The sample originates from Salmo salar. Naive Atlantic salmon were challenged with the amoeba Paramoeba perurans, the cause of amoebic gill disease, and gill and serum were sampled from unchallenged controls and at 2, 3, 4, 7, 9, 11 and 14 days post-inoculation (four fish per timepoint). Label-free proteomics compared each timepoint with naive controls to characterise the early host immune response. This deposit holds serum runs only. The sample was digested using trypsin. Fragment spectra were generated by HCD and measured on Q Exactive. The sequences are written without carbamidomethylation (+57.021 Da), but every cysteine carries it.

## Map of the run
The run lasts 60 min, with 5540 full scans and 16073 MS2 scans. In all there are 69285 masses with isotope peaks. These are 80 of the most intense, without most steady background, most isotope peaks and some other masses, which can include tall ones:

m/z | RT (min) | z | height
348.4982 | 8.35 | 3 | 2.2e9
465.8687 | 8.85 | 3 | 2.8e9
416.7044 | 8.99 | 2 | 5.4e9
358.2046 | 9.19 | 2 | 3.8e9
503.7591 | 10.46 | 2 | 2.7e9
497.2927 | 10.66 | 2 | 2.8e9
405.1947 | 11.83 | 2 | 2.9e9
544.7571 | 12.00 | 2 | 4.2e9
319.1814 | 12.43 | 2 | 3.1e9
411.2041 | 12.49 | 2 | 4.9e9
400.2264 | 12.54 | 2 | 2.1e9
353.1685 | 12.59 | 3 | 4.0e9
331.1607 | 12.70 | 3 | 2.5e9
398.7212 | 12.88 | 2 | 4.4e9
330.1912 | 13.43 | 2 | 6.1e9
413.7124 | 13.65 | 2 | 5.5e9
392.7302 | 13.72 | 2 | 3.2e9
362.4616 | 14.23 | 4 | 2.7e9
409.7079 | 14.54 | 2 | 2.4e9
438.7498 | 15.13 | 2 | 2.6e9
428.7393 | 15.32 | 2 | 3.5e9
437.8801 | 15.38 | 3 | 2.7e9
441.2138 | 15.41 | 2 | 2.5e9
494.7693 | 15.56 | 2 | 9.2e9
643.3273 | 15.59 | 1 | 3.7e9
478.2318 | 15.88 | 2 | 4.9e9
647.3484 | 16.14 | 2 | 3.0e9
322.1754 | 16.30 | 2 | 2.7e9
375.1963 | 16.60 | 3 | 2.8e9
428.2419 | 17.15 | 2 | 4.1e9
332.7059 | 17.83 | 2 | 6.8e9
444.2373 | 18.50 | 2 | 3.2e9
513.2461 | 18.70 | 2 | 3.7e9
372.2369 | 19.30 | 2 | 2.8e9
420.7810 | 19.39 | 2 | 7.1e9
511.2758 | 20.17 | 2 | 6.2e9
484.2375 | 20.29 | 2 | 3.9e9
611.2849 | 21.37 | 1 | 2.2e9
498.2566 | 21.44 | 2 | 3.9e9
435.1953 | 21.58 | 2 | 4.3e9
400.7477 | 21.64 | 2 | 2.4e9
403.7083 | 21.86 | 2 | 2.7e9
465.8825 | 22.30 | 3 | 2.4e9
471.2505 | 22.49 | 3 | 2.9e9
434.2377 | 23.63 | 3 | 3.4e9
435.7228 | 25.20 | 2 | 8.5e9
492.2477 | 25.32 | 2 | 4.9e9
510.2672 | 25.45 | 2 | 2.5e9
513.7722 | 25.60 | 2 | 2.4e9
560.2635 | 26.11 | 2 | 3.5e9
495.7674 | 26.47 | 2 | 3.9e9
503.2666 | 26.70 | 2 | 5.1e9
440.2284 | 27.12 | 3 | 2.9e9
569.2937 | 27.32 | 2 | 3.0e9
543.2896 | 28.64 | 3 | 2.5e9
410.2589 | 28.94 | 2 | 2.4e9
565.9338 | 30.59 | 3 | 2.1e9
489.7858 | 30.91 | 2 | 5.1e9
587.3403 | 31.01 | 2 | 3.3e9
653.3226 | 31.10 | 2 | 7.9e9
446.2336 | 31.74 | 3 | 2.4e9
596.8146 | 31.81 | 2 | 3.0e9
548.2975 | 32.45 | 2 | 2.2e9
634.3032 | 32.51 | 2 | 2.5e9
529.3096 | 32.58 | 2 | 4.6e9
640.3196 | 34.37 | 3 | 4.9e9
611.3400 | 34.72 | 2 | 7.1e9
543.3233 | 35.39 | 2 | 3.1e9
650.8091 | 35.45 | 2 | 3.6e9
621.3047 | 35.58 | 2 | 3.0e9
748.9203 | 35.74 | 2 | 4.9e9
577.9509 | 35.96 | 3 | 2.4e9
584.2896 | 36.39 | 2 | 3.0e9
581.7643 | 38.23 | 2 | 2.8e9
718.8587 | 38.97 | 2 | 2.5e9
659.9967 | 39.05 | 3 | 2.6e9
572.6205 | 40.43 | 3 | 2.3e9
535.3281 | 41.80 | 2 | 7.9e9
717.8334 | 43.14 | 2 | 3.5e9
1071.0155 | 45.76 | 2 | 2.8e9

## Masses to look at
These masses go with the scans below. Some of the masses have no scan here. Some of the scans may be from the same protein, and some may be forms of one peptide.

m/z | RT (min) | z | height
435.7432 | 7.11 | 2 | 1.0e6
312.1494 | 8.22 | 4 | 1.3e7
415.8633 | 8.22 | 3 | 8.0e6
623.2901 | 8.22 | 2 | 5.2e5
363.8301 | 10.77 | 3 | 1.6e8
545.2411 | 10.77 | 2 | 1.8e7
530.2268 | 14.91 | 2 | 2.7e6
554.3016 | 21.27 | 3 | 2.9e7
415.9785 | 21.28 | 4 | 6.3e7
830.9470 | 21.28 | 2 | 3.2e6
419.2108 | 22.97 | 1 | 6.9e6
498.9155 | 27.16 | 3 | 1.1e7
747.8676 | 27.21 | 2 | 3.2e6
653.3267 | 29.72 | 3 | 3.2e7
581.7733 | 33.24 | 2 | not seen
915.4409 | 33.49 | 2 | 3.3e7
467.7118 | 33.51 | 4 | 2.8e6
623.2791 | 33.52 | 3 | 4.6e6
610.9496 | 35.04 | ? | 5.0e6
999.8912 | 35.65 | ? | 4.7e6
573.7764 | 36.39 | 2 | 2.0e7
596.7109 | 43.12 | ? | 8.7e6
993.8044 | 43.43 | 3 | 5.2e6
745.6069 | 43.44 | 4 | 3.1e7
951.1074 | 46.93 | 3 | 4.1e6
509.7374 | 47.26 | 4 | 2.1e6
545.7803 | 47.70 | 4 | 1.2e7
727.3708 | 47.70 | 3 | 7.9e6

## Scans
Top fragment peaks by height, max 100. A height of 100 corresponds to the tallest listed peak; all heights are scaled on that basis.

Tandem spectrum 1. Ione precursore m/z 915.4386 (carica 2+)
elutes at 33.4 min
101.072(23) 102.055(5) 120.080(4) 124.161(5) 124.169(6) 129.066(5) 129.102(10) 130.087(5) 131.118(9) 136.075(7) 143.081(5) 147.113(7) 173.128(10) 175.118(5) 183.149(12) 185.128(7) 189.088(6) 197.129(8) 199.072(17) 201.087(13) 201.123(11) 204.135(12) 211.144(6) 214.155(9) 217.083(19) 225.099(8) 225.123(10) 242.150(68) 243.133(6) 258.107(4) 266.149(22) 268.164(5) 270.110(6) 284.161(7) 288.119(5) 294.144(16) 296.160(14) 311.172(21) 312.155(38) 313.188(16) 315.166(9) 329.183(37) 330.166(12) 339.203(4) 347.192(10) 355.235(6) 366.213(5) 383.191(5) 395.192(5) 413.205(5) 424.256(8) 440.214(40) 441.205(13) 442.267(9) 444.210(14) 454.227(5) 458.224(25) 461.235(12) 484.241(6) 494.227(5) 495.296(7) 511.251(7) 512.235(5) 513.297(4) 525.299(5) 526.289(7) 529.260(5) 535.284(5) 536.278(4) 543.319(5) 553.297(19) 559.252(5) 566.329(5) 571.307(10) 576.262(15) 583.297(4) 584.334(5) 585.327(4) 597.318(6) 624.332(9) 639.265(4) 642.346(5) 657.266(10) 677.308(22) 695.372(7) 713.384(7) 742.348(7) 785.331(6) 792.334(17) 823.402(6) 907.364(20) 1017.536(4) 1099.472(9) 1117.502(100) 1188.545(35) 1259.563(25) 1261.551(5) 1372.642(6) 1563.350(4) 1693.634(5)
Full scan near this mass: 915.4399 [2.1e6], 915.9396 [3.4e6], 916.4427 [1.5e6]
Hits:
1. ESLQLAAPIDDTDQEGK (confidence 99%)
Source protein: C3/C5 convertase (LOC106602980, A0A1S3RH23)
Fragment annotation: 1117.502: y10, 242.150: LQ internal, 440.214: b4-H2O, 312.155: b3-H2O, 329.183: SLQ internal, 1188.545: y11, 1259.563: y12, 458.224: b4, 101.072: Q immonium, 677.308: y6, 311.172: SLQ-H2O internal, 907.364: y8, 217.083: b2, 553.297: b5-H2O, 792.334: y7, 199.072: b2-H2O, 313.188: QLA internal, 576.262: y5, 444.210: y4-NH3, 330.166: b3, 461.235: y4, 204.135: y2, 183.149: PI-CO internal, 201.123: SL internal, 129.102: y1-H2O, 571.307: b5, 173.128: SL-CO internal, 214.155: LQ-CO internal, 442.267: SLQL internal, 315.166: y3-H2O, 624.332: b6-H2O, 185.128: LA internal, 713.384: b7, 742.348: y14-NH3++, 695.372: b7-H2O, 147.113: y1, 355.235: LQL internal, 211.144: PI internal, 189.088: a2, 1372.642: y13, 642.346: b6, 143.081: AA internal, 102.055: a1, 559.252: y10++, 130.087: y1-NH3, 258.107: QE internal

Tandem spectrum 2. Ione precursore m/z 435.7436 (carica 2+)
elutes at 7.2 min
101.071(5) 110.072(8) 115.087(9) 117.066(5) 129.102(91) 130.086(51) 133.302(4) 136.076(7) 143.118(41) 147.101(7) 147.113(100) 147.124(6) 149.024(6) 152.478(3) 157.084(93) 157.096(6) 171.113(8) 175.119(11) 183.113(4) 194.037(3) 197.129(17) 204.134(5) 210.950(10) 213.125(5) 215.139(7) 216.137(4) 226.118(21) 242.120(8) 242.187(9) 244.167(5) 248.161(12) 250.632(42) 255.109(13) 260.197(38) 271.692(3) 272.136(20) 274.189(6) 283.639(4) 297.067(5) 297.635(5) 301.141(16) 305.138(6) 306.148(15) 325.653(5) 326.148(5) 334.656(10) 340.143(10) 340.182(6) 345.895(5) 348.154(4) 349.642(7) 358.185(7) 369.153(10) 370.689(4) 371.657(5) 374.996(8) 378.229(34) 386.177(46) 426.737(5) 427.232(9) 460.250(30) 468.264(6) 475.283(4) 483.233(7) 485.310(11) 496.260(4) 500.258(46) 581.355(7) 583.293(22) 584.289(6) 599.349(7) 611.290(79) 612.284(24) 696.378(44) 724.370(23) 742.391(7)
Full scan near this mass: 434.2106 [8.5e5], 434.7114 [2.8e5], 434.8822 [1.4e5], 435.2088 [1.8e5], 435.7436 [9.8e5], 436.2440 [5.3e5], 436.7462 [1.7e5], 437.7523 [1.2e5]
Hits:
1. DRNPQLK (confidence 99%)
Source protein: chitinase (LOC106577510, A0A1S3N6L1)
Fragment annotation: 147.113: y1, 129.102: y1-H2O, 611.290: b5, 130.086: y1-NH3, 386.177: b3, 696.378: a6, 260.197: y2, 378.229: y6++, 724.370: b6, 583.293: a5, 272.136: b2, 306.148: b5++, 255.109: b2-NH3, 485.310: y4, 369.153: b3-NH3, 427.232: precursor-NH3++, 242.187: y2-H2O, 242.120: b4++, 599.349: y5, 358.185: a3, 483.233: b4, 101.071: Q immonium, 297.635: b5-NH3++, 426.737: precursor-H2O++, 496.260: RNPQ internal

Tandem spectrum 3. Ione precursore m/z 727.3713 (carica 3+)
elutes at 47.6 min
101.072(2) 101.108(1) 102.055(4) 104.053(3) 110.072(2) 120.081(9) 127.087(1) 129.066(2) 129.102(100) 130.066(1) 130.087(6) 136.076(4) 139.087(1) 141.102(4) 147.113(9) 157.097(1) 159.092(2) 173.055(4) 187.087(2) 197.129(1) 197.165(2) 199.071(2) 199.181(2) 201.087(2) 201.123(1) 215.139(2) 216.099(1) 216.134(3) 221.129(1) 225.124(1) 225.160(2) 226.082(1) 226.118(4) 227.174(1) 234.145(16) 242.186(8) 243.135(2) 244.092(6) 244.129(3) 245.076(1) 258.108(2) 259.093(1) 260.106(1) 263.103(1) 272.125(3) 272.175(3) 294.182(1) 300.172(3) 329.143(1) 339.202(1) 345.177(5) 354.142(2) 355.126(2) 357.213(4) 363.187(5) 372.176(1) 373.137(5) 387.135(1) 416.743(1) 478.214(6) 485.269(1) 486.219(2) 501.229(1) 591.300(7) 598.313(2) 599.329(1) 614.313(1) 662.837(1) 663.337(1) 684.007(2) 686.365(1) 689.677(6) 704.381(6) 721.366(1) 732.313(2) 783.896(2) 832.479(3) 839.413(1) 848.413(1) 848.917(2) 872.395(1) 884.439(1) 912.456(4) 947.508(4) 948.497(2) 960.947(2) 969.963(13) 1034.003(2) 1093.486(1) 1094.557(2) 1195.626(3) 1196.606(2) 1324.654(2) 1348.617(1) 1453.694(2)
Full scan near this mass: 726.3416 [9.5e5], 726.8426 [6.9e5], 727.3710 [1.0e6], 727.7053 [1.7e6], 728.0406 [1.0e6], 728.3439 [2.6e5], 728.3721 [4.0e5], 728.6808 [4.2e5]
Hits:
1. LKDGAELEETFDKIIDESK (confidence 99%)
Source protein: C3/C5 convertase (LOC106602980, A0A1S3RH23)
Fragment annotation: 129.102: y1-H2O, 234.145: y2, 969.963: y17++, 120.081: F immonium, 147.113: y1, 242.186: b2, 591.300: y5, 689.677: y18+++, 478.214: y4, 244.092: DGA internal, 704.381: y6, 130.087: y1-NH3, 345.177: y3-H2O, 373.137: DGAE internal, 363.187: y3, 912.456: y16++, 102.055: E immonium, 947.508: y8, 357.213: b3, 1195.626: y10, 216.134: y2-H2O, 832.479: y7, 243.135: b5++, 960.947: y17-H2O++, 1324.654: y11, 1453.694: y12, 598.313: y10++, 258.108: GAE internal, 783.896: y13++, 1094.557: y9, 1034.003: y18++, 848.917: y14++ isotope, 225.160: b2-NH3, 839.413: b8-NH3, 614.313: b6, 1348.617: b12, 663.337: y11++ isotope, 848.413: y14++, 372.176: ELE internal, 662.837: y11++, 686.365: y6-H2O, 339.202: b3-H2O, 416.743: y7++, 101.108: K immonium, 721.366: precursor-H2O+++, 485.269: b5

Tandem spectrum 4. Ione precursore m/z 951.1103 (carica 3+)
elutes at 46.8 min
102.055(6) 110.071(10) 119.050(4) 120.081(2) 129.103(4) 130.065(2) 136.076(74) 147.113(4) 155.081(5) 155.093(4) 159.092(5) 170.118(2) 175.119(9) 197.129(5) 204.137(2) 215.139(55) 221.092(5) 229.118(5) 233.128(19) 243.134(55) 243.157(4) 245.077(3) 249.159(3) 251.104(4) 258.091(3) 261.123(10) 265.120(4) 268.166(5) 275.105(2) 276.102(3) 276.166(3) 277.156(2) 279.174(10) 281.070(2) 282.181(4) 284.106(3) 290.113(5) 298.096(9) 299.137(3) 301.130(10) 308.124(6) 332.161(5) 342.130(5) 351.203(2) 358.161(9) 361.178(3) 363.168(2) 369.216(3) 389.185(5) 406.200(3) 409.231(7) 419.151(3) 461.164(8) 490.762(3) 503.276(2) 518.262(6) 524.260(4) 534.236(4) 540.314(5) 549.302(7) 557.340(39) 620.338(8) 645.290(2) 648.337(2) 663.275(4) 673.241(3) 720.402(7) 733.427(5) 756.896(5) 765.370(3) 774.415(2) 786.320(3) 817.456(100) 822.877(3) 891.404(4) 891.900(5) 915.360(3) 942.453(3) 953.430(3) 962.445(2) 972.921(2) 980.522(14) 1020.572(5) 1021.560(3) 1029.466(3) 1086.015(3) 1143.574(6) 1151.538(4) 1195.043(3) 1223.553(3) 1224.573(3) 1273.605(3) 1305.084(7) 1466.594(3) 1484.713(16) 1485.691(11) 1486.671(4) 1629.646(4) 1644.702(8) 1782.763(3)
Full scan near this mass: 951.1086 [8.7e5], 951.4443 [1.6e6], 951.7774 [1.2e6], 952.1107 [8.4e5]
Hits:
1. LEYGSMLIYHCPDEYYPYPALTR (confidence 99%)
Source protein: C3/C5 convertase (LOC106602980, A0A1S3RH23)
Fragment annotation: 817.456: y7, 136.076: Y immonium, 215.139: a2, 243.134: b2, 557.340: y5, 233.128: YP-CO internal, 1484.713: y12, 980.522: y8, 301.130: YH internal, 261.123: YP internal, 279.174: y5++, 110.071: H immonium, 298.096: HC internal, 175.119: y1, 409.231: y7++, 1305.084: y21++, 720.402: y6, 308.124: YGS internal, 102.055: E immonium, 1143.574: y9, 290.113: YGS-H2O internal, 342.130: PDE internal, 221.092: YG internal, 332.161: SML internal, 389.185: GSML internal, 540.314: y5-NH3, 891.900: y14++ isotope, 663.275: b6-H2O, 1151.538: y18++, 891.404: y14++, 282.181: PAL internal, 245.077: DE internal, 249.159: IY-CO internal, 276.166: y2, 406.200: b3, 276.102: GSM internal, 490.762: y8++, 258.091: CP internal, 1223.553: y20++, 822.877: y13++, 1086.015: y17++, 1029.466: y16++, 1195.043: y19++, 972.921: y15++, 277.156: IY internal

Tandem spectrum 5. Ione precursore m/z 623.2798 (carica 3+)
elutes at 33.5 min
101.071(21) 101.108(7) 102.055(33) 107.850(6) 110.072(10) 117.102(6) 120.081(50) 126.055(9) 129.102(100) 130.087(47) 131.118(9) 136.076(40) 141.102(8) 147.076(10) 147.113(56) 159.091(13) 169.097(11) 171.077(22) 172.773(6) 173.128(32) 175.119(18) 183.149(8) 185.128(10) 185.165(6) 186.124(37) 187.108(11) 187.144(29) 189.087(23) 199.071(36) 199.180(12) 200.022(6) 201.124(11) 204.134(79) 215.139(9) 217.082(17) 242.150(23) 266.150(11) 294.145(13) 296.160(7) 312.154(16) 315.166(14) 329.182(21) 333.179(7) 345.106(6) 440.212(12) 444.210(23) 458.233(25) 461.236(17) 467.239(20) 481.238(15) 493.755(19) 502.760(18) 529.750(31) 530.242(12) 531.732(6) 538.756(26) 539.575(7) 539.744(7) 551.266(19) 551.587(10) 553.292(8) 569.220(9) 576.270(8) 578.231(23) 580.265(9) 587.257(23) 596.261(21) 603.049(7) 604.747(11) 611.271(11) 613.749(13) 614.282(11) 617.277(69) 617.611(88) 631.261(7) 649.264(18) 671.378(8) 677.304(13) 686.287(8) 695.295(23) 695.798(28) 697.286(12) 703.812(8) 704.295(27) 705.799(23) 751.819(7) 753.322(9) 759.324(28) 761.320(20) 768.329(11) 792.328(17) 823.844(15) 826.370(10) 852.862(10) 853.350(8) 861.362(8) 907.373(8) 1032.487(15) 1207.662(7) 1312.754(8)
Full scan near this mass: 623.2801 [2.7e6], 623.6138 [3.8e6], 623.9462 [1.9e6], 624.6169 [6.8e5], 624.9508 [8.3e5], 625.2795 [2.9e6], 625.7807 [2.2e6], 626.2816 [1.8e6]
Relative to scan 1, the neutral mass is about 37.95 Da heavier. Shared peaks include scan 1's b2, b4, y1, y2, y4, y5, y6 and y7. Shifted by that mass, divided by the ion's charge: that scan's y10++ to 578.231.
Hits:
1. ESLQLAAPIDDTDQEGK + a calcium ion in place of two protons (+37.947 Da) (site open) (confidence 90%)
Source protein: C3/C5 convertase (LOC106602980, A0A1S3RH23)
Fragment annotation: 129.102: y1-H2O, 617.611: precursor-NH3+++, 204.134: y2, 617.277: precursor-H2O+++, 147.113: y1, 130.087: y1-NH3, 186.124: y2-H2O, 199.071: b2-H2O, 102.055: a1, 173.128: SL-CO internal, 458.233: b4, 578.231: y10++, 444.210: y4-NH3, 705.799: y13++, 242.150: LQ internal, 189.087: a2, 329.182: SLQ internal, 101.071: Q immonium, 761.320: y14-NH3++, 649.264: y12++, 461.236: y4, 217.082: b2, 792.328: y7, 312.154: b3-H2O, 315.166: y3-H2O, 677.304: y6, 613.749: y11++, 697.286: y13-NH3++, 440.212: b4-H2O, 604.747: y11-H2O++, 187.108: y2-NH3, 201.124: SL internal, 169.097: AP internal, 826.370: y15++, 185.128: LA internal, 580.265: y16+++, 569.220: y10-H2O++, 553.292: b5-H2O, 576.270: y5, 141.102: AP-CO internal, 101.108: K immonium, 333.179: y3

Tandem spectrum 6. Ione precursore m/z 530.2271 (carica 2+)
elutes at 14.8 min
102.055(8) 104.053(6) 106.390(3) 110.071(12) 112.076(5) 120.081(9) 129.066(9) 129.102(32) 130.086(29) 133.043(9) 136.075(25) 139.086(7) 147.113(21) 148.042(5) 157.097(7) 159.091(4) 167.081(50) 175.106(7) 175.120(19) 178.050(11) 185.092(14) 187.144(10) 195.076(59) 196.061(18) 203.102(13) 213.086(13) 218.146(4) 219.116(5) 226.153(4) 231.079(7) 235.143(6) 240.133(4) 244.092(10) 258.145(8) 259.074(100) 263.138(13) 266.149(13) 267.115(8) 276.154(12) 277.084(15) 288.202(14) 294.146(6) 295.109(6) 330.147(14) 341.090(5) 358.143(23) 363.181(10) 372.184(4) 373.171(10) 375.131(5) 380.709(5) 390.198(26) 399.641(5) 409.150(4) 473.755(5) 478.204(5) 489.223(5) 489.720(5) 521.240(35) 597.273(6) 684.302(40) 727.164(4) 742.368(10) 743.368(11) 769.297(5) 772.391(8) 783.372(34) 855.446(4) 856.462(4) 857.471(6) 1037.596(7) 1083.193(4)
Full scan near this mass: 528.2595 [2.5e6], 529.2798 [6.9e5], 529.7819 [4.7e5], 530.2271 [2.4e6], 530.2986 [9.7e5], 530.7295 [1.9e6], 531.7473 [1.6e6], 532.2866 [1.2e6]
Hits:
1. EM[+15.9949]VYMNEK (confidence 99%)
Source protein: C3/C5 convertase (LOC106602980, A0A1S3RH23)
Fragment annotation: 259.074: b2-H2O, 684.302: y5, 521.240: y4, 783.372: y6, 129.102: y1-H2O, 130.086: y1-NH3, 390.198: y3, 136.075: Y immonium, 358.143: b3-H2O, 147.113: y1, 277.084: b2, 213.086: b2-CH4SO, 263.138: VY internal, 276.154: y2, 373.171: y3-NH3, 244.092: NE internal, 258.145: y2-H2O, 267.115: YM-CO internal, 102.055: a1, 295.109: YM internal, 235.143: VY-CO internal, 104.053: M immonium, 375.131: MNE internal, 409.150: YMN internal, 372.184: y3-H2O

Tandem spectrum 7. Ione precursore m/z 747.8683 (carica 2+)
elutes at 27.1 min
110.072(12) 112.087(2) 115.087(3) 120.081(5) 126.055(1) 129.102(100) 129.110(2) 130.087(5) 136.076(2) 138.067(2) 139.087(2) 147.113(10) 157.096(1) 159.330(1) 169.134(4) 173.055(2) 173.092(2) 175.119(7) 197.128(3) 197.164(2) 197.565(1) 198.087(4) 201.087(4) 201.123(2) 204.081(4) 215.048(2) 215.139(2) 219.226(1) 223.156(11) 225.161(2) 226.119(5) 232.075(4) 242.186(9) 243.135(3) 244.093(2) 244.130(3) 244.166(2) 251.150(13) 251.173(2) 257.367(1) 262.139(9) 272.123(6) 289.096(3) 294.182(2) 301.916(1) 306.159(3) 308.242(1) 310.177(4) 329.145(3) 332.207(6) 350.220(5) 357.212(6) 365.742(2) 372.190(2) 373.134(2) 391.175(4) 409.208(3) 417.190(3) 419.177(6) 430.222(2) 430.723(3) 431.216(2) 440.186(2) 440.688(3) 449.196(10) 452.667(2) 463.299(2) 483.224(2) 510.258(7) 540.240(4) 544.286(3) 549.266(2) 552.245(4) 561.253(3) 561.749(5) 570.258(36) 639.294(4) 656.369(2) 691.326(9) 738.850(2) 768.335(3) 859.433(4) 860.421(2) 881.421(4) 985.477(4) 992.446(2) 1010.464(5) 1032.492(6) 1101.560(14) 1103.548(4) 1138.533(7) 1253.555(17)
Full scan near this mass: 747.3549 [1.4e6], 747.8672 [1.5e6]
Relative to scan 3, the neutral mass is about 685.37 Da lighter. Shared peaks include scan 3's b2, b3 and y1. Shifted by that mass, divided by the ion's charge: scan 3's y8 to 262.139 (y2 here), y10 to 510.258 (y4 here), y11 to 639.294 (y5 here), y12 to 768.335 (y6 here), y18++ to 691.326 (y12++ here).
Hits:
1. LKDGAELEETFDK (confidence 99%)
Source protein: C3/C5 convertase (LOC106602980, A0A1S3RH23)
Fragment annotation: 129.102: y1-H2O, 1253.555: y11, 147.113: y1, 691.326: y12++, 262.139: y2, 242.186: b2, 510.258: y4, 1138.533: y10, 357.212: b3, 1010.464: y8, 120.081: F immonium, 130.087: y1-NH3, 881.421: y7, 985.477: b9, 639.294: y5, 561.253: y10-NH3++, 768.335: y6, 409.208: y3, 244.130: y2-H2O, 225.161: b2-NH3, 244.093: DGA internal, 373.134: DGAE internal, 992.446: y8-H2O, 372.190: KDGA internal

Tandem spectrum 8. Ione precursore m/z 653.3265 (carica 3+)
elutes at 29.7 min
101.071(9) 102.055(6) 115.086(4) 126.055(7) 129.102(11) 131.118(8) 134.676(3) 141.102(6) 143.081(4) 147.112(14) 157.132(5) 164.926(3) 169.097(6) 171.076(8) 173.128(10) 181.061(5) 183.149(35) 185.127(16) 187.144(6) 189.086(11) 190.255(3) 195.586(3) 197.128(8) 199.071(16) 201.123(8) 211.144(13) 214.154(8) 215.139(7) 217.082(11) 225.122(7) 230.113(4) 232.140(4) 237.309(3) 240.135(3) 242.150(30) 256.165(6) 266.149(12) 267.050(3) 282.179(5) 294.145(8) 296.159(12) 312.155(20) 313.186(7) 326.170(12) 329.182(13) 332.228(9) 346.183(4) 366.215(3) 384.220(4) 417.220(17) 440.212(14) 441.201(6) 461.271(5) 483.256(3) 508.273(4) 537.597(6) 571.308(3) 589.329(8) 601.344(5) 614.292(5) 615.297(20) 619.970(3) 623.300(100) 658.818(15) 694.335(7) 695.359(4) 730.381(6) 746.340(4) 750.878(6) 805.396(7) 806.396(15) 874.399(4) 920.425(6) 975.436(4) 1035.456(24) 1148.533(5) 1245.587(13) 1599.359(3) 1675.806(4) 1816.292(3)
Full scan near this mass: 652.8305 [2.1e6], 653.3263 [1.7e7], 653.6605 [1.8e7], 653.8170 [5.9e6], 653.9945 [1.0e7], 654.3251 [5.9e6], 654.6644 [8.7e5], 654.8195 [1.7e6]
Against scan 1, the neutral mass is about 128.10 Da heavier. Recurring here: that scan's b2, b5 and y1. Moved by the same mass: scan 1's y2 to 332.228 (y3 here), y4 to 589.329 (y5 here), y6 to 805.396 (y7 here), y7 to 920.425 (y8 here), y8 to 1035.456 (y9 here).
Hits:
1. ESLQLAAPIDDTDQEGKK (confidence 99%)
Source protein: C3/C5 convertase (LOC106602980, A0A1S3RH23)
Fragment annotation: 623.300: y11++, 183.149: PI-CO internal, 242.150: LQ internal, 1035.456: y9, 312.155: b3-H2O, 185.127: LA internal, 199.071: b2-H2O, 806.396: y15-NH3++, 658.818: y12++, 440.212: b4-H2O, 147.112: y1, 211.144: PI internal, 1245.587: y11, 329.182: SLQ internal, 326.170: PID internal, 217.082: b2, 189.086: a2, 129.102: y1-H2O, 173.128: SL-CO internal, 332.228: y3, 101.071: Q immonium, 589.329: y5, 214.154: LQ-CO internal, 201.123: SL internal, 313.186: QLA internal, 805.396: y7, 694.335: y13++, 750.878: y14++, 441.201: b4-NH3, 169.097: AP internal, 102.055: a1, 141.102: AP-CO internal, 256.165: LAA internal, 920.425: y8, 1148.533: y10, 614.292: y11-H2O++, 461.271: y4, 157.132: LA-CO internal, 282.179: API internal, 384.220: QLAA internal, 115.086: AA-CO internal, 143.081: AA internal, 571.308: b5, 240.135: AAP internal

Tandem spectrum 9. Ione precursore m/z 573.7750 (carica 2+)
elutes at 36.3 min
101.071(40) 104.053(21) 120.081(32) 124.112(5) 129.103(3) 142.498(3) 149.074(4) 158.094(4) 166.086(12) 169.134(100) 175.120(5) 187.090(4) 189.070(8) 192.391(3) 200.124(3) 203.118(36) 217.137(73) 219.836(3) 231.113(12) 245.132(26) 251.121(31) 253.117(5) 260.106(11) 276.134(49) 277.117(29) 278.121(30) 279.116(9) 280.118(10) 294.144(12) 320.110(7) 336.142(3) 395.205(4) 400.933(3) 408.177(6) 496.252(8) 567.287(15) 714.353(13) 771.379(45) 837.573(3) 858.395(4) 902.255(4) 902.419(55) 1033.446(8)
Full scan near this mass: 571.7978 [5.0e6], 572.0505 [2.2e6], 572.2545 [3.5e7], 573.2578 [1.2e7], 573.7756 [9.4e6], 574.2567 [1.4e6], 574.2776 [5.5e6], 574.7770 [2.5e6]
Hits:
1. LMMGFATYGR (confidence 99%)
Source protein: chitinase (LOC106577510, A0A1S3N6L1)
Fragment annotation: 217.137: a2, 902.419: y8, 276.134: GFA internal, 771.379: y7, 120.081: F immonium, 245.132: b2, 104.053: M immonium, 567.287: y5, 714.353: y6, 496.252: y4, 1033.446: y9, 189.070: MG internal, 320.110: MMG internal, 175.120: y1, 158.094: y1-NH3, 395.205: y3

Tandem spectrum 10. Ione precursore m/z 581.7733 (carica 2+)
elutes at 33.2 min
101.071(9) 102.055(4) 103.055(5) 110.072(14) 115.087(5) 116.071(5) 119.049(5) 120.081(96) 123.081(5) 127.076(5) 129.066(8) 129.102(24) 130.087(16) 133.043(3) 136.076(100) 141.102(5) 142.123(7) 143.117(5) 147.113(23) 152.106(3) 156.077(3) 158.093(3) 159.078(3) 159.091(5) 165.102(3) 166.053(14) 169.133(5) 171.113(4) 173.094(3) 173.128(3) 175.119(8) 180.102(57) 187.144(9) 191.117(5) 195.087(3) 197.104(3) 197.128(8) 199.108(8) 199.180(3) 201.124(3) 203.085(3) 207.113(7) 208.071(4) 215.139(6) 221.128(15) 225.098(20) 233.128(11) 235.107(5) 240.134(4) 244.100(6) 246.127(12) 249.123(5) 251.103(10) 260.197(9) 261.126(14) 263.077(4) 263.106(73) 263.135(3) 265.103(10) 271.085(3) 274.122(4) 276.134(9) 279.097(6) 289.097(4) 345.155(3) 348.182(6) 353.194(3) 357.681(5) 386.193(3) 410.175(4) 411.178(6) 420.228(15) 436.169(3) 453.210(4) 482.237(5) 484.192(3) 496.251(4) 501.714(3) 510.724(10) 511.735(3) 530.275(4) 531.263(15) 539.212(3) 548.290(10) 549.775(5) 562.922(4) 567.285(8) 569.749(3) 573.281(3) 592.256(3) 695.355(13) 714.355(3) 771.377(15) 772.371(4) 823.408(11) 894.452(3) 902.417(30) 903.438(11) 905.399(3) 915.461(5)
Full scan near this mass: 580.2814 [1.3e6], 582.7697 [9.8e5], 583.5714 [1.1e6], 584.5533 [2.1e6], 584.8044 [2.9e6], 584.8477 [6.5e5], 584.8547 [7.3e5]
Relative to scan 9, this peptide measures about 16.00 Da heavier. Recurring here: that scan's y1, y4, y5, y6, y7 and y8. Shifted by that mass: scan 9's b2 to 261.126.
Hits:
1. LM[+15.9949]MGFATYGR (confidence 99%)
Source protein: chitinase (LOC106577510, A0A1S3N6L1)
Fragment annotation: 136.076: Y immonium, 120.081: F immonium, 902.417: y8, 771.377: y7, 261.126: b2, 233.128: a2, 276.134: GFA internal, 567.285: y5, 197.128: b2-CH4SO, 175.119: y1, 357.681: y6++, 549.775: precursor-CH4SO++, 496.251: y4, 714.355: y6, 158.093: y1-NH3, 386.193: y7++

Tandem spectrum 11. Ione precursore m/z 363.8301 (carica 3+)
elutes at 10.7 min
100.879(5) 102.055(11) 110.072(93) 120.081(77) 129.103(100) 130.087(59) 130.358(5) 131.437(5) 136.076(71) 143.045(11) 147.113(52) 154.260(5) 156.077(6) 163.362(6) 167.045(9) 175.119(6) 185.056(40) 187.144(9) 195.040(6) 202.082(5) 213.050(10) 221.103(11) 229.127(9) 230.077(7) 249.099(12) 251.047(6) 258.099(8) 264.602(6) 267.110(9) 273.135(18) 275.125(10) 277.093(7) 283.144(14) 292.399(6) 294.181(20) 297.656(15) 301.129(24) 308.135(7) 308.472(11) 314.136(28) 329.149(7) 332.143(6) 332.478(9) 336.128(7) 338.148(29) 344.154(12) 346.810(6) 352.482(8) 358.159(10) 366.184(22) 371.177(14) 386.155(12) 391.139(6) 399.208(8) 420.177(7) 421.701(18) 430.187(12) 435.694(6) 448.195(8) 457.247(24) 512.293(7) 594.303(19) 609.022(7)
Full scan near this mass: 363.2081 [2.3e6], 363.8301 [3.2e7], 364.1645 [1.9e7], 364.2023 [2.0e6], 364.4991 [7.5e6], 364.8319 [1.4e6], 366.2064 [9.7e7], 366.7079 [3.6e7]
Hits:
1. DNEHHYFK (confidence 99%)
Source protein: C3/C5 convertase (LOC106602980, A0A1S3RH23)
Fragment annotation: 129.103: y1-H2O, 110.072: H immonium, 120.081: F immonium, 136.076: Y immonium, 130.087: y1-NH3, 147.113: y1, 301.129: HY internal, 457.247: y3, 366.184: y5++, 294.181: y2, 594.303: y4, 421.701: y6-H2O++, 273.135: HY-CO internal, 297.656: y4++, 249.099: EH-H2O internal, 102.055: E immonium, 213.050: b2-NH3, 275.125: HH internal, 358.159: precursor-NH3+++, 267.110: EH internal, 229.127: y3++, 448.195: HYF internal, 230.077: b2, 202.082: a2

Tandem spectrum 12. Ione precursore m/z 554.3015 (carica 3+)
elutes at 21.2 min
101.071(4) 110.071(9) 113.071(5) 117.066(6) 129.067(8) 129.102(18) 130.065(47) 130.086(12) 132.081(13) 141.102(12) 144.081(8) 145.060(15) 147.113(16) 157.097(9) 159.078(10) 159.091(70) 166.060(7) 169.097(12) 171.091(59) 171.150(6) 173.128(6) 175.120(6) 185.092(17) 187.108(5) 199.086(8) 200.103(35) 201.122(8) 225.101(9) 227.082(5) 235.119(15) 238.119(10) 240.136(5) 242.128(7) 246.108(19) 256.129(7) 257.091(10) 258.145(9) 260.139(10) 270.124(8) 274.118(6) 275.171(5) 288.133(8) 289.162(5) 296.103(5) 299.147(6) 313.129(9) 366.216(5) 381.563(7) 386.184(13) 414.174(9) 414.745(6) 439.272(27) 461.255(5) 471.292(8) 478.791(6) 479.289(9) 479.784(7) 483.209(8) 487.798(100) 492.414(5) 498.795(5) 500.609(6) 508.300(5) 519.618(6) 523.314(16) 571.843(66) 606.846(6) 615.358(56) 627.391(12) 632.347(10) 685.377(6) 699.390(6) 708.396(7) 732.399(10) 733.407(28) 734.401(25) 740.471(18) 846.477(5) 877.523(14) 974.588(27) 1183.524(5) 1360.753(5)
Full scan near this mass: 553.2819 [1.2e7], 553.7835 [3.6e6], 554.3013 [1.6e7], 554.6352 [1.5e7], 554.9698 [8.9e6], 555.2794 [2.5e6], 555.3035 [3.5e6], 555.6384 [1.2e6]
Hits:
1. SGTWSPAPHIRPVQK (confidence 99%)
Source protein: C3/C5 convertase (LOC106602980, A0A1S3RH23)
Fragment annotation: 487.798: y8++, 159.091: W immonium, 571.843: y10++, 615.358: y11++, 974.588: y8, 439.272: y7++, 246.108: b3, 129.102: y1-H2O, 740.471: y6, 185.092: SP internal, 523.314: y9++, 147.113: y1, 145.060: b2, 235.119: PH internal, 130.086: y1-NH3, 627.391: y5, 141.102: PA-CO internal, 169.097: PA internal, 238.119: SPA-H2O internal, 260.139: TW-CO internal, 157.097: SP-CO internal, 479.289: y8-NH3++, 110.071: H immonium, 414.174: b4-H2O, 258.145: y2-NH3, 471.292: y4, 288.133: TW internal, 270.124: TW-H2O internal, 256.129: SPA internal, 708.396: y12++, 606.846: y11-NH3++, 274.118: WS internal, 699.390: y12-H2O++, 117.066: a2, 275.171: y2, 101.071: Q immonium

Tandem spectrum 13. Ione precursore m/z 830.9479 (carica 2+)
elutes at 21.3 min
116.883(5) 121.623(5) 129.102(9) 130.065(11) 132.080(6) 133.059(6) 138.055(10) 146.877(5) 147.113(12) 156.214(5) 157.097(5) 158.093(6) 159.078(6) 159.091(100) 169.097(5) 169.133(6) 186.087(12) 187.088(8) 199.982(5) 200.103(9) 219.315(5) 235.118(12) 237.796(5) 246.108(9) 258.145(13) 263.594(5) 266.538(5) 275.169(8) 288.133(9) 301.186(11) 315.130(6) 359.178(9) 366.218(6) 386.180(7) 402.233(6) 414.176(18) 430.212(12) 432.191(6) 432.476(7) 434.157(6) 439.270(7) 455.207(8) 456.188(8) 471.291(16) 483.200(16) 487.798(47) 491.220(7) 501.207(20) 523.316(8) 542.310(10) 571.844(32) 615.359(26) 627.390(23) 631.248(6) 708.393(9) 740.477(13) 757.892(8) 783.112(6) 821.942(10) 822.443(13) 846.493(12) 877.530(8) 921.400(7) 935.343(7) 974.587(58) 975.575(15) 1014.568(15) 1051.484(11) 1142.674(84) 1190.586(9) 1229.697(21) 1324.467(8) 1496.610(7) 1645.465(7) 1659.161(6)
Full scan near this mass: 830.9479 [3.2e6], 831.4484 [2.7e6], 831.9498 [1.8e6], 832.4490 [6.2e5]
The same neutral mass as scan 12, at another charge and at about the same time. Recurring here: that scan's y6, y7++, y8, y8++, y9++, y10++, y11++ and y12++.
Hits:
1. SGTWSPAPHIRPVQK (confidence 99%)
Source protein: C3/C5 convertase (LOC106602980, A0A1S3RH23)
Fragment annotation: 159.091: W immonium, 1142.674: y10, 974.587: y8, 487.798: y8++, 571.844: y10++, 615.359: y11++, 627.390: y5, 1229.697: y11, 501.207: b5-H2O, 414.176: b4-H2O, 471.291: y4, 822.443: precursor-NH3++, 258.145: y2-NH3, 740.477: y6, 147.113: y1, 235.118: PH internal, 821.942: precursor-H2O++, 1190.586: b11, 246.108: b3, 129.102: y1-H2O, 288.133: TW internal, 708.393: y12++, 877.530: y7, 275.169: y2, 523.316: y9++, 757.892: b14++, 439.270: y7++, 432.191: b4, 169.097: PA internal

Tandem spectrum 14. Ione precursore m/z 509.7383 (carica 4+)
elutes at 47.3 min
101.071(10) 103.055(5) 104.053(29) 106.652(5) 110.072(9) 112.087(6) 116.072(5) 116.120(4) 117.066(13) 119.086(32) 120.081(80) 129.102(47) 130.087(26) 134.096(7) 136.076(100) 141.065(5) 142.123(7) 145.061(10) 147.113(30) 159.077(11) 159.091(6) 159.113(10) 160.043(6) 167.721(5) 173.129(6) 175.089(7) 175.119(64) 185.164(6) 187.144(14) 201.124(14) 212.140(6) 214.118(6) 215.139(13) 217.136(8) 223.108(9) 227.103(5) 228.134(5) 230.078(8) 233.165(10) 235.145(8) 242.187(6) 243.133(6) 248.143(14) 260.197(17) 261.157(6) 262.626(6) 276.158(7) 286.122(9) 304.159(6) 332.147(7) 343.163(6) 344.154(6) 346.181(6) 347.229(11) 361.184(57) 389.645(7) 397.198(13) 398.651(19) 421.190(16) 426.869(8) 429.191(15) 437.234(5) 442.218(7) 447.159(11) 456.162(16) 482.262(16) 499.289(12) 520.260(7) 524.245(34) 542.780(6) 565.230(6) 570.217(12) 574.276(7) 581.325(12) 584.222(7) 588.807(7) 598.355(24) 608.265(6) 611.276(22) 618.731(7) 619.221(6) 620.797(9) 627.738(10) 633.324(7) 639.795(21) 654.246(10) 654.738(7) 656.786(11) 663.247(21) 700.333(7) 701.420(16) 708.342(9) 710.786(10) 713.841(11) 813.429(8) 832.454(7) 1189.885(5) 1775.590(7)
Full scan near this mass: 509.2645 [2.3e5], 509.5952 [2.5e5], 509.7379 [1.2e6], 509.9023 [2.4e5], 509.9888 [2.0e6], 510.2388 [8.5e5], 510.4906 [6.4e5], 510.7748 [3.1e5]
Hits:
1. KLEQVLADLDDFSYGER + a calcium ion in place of two protons (+37.947 Da) (site open) (confidence 90%)
Source protein: C3/C5 convertase (LOC106602980, A0A1S3RH23)
Fragment annotation: 136.076: Y immonium, 120.081: F immonium, 175.119: y1, 361.184: y3, 524.245: y4, 598.355: b5, 611.276: y5, 639.795: b11++, 663.247: y11++, 482.262: b4-NH3, 456.162: y7++, 215.139: LE-CO internal, 581.325: b5-NH3, 570.217: y9++, 499.289: b4, 447.159: y7-H2O++, 710.786: y12-H2O++, 101.071: Q immonium, 654.246: y11-H2O++, 627.738: y10++, 654.738: y11-NH3++, 618.731: y10-H2O++, 242.187: b2, 304.159: y2, 619.221: y10-NH3++, 344.154: y3-NH3, 262.626: y4++, 112.087: R-NH3 immonium, 243.133: LE internal, 228.134: QV internal

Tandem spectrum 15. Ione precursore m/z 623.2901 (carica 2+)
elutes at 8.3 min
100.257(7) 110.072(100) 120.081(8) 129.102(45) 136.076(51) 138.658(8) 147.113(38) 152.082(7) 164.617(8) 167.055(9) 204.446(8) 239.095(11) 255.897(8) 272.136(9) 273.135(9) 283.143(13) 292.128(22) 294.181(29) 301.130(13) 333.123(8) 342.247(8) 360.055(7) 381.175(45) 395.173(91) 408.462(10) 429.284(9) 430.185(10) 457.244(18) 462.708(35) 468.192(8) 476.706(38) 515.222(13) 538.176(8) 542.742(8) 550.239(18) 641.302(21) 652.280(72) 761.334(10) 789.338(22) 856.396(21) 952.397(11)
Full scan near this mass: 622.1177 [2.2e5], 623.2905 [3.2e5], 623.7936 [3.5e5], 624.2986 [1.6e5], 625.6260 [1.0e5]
Against scan 11, the neutral mass is about 156.10 Da heavier. Recurring here: scan 11's y1, y2 and y3.
Hits:
1. RDNEHHYFK (confidence 99%)
Source protein: C3/C5 convertase (LOC106602980, A0A1S3RH23)
Fragment annotation: 110.072: H immonium, 395.173: b6++, 652.280: b5, 136.076: Y immonium, 129.102: y1-H2O, 476.706: b7++, 147.113: y1, 294.181: y2, 789.338: b6, 457.244: y3, 550.239: b8++, 301.130: HY internal, 515.222: b4, 952.397: b7, 273.135: HY-CO internal, 272.136: b2, 468.192: b7-NH3++, 120.081: F immonium

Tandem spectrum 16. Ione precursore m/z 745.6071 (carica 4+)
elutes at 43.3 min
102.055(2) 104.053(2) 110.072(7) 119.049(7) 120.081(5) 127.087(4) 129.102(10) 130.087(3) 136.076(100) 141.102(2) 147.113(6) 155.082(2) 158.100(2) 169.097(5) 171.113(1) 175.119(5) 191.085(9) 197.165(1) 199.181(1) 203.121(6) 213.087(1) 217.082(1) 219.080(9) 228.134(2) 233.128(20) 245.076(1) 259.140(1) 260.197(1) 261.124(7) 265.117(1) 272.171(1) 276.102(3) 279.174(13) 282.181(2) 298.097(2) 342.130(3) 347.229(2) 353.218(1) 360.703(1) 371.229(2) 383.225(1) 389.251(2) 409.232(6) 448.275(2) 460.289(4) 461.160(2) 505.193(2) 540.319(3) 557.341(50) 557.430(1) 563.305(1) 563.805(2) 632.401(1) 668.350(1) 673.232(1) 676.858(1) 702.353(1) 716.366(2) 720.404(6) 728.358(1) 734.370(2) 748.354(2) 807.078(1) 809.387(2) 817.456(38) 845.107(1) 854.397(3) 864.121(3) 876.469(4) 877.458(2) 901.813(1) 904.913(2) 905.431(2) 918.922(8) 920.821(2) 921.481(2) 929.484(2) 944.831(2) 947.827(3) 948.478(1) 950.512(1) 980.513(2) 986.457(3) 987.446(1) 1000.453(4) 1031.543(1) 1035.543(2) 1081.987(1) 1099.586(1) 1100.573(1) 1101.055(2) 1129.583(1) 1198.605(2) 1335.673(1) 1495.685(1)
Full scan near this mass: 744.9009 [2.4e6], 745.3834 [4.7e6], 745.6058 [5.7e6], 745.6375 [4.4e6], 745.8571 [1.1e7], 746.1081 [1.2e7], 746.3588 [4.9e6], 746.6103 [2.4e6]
Against scan 4, this peptide measures about 128.09 Da heavier. Shared peaks include scan 4's y1, y5, y5++, y6, y7, y7++ and y8. Shifted by that mass: that scan's b2 to 371.229 (b3 here).
Hits:
1. KLEYGSMLIYHCPDEYYPYPALTR (confidence 99%)
Source protein: C3/C5 convertase (LOC106602980, A0A1S3RH23)
Fragment annotation: 136.076: Y immonium, 557.341: y5, 817.456: y7, 233.128: YP-CO internal, 279.174: y5++, 918.922: b15++, 261.124: YP internal, 110.072: H immonium, 409.232: y7++, 720.404: y6, 175.119: y1, 169.097: PA internal, 460.289: y4, 1000.453: b16++, 854.397: b14++, 540.319: y5-NH3, 342.130: PDE internal, 389.251: y3, 461.160: YHC internal, 104.053: M immonium, 298.097: HC internal, 748.354: b12++, 282.181: PAL internal, 1198.605: b10, 141.102: PA-CO internal, 371.229: b3, 505.193: PDEY internal, 980.513: y8, 102.055: E immonium, 1035.543: b9, 905.431: b8-NH3, 809.387: b7, 1081.987: b17++, 213.087: PD internal, 245.076: DE internal, 259.140: y2-NH3, 1335.673: b11, 217.082: DE-CO internal, 668.350: b11++, 353.218: b3-H2O, 360.703: y6++
Another precursor seems to contribute: M[+15.9949]AGLGLYGHYVRPHVGTYLDEAITSIK [z=4] - 147.113: y1, 219.080: b2, 260.197: y2, 276.102: b3, 347.229: y3, 448.275: y4, 632.401: y6, 876.469: y8

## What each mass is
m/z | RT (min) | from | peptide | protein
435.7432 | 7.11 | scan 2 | DRNPQLK | chitinase (A0A1S3N6L1)
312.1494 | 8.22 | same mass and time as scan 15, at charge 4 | RDNEHHYFK | C3/C5 convertase (A0A1S3RH23)
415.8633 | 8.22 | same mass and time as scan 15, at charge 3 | RDNEHHYFK | C3/C5 convertase (A0A1S3RH23)
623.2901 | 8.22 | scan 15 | RDNEHHYFK | C3/C5 convertase (A0A1S3RH23)
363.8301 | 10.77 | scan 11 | DNEHHYFK | C3/C5 convertase (A0A1S3RH23)
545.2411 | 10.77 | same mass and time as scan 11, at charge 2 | DNEHHYFK | C3/C5 convertase (A0A1S3RH23)
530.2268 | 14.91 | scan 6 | EM[+15.9949]VYMNEK | C3/C5 convertase (A0A1S3RH23)
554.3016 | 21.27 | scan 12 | SGTWSPAPHIRPVQK | C3/C5 convertase (A0A1S3RH23)
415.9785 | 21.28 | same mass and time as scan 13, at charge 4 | SGTWSPAPHIRPVQK | C3/C5 convertase (A0A1S3RH23)
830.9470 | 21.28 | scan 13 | SGTWSPAPHIRPVQK | C3/C5 convertase (A0A1S3RH23)
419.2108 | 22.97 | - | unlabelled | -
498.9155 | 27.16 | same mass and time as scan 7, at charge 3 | LKDGAELEETFDK | C3/C5 convertase (A0A1S3RH23)
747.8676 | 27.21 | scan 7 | LKDGAELEETFDK | C3/C5 convertase (A0A1S3RH23)
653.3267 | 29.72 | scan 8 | ESLQLAAPIDDTDQEGKK | C3/C5 convertase (A0A1S3RH23)
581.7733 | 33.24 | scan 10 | LM[+15.9949]MGFATYGR | chitinase (A0A1S3N6L1)
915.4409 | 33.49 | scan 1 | ESLQLAAPIDDTDQEGK | C3/C5 convertase (A0A1S3RH23)
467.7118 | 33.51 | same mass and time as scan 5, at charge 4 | ESLQLAAPIDDTDQEGK + a calcium ion in place of two protons (+37.947 Da) (site open) | C3/C5 convertase (A0A1S3RH23)
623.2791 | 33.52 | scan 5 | ESLQLAAPIDDTDQEGK with a calcium ion in place of two protons (+37.947 Da) (unlocalised) | C3/C5 convertase (A0A1S3RH23)
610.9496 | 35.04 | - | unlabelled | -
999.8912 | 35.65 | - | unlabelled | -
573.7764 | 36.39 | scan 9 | LMMGFATYGR | chitinase (A0A1S3N6L1)
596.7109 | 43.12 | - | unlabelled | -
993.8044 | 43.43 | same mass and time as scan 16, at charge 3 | KLEYGSMLIYHCPDEYYPYPALTR | C3/C5 convertase (A0A1S3RH23)
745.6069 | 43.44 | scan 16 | KLEYGSMLIYHCPDEYYPYPALTR | C3/C5 convertase (A0A1S3RH23)
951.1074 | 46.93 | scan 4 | LEYGSMLIYHCPDEYYPYPALTR | C3/C5 convertase (A0A1S3RH23)
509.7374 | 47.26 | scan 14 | KLEQVLADLDDFSYGER with a calcium ion in place of two protons (+37.947 Da) (unlocalised) | C3/C5 convertase (A0A1S3RH23)
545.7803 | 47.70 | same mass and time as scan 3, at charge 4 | LKDGAELEETFDKIIDESK | C3/C5 convertase (A0A1S3RH23)
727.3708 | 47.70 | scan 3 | LKDGAELEETFDKIIDESK | C3/C5 convertase (A0A1S3RH23)

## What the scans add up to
- Scans 1, 3, 4, 5, 6, 7, 8, 11, 12, 13, 14, 15 and 16: 11 peptides of C3/C5 convertase (LOC106602980, A0A1S3RH23). These scans cover residues 47-70, 75-89, 235-252, 326-342, 401-408 and 438-465 of its 772 residues.
- Scans 2, 9 and 10: 2 peptides of chitinase (LOC106577510, A0A1S3N6L1). These scans cover residues 85-91 and 260-269 of its 471 residues.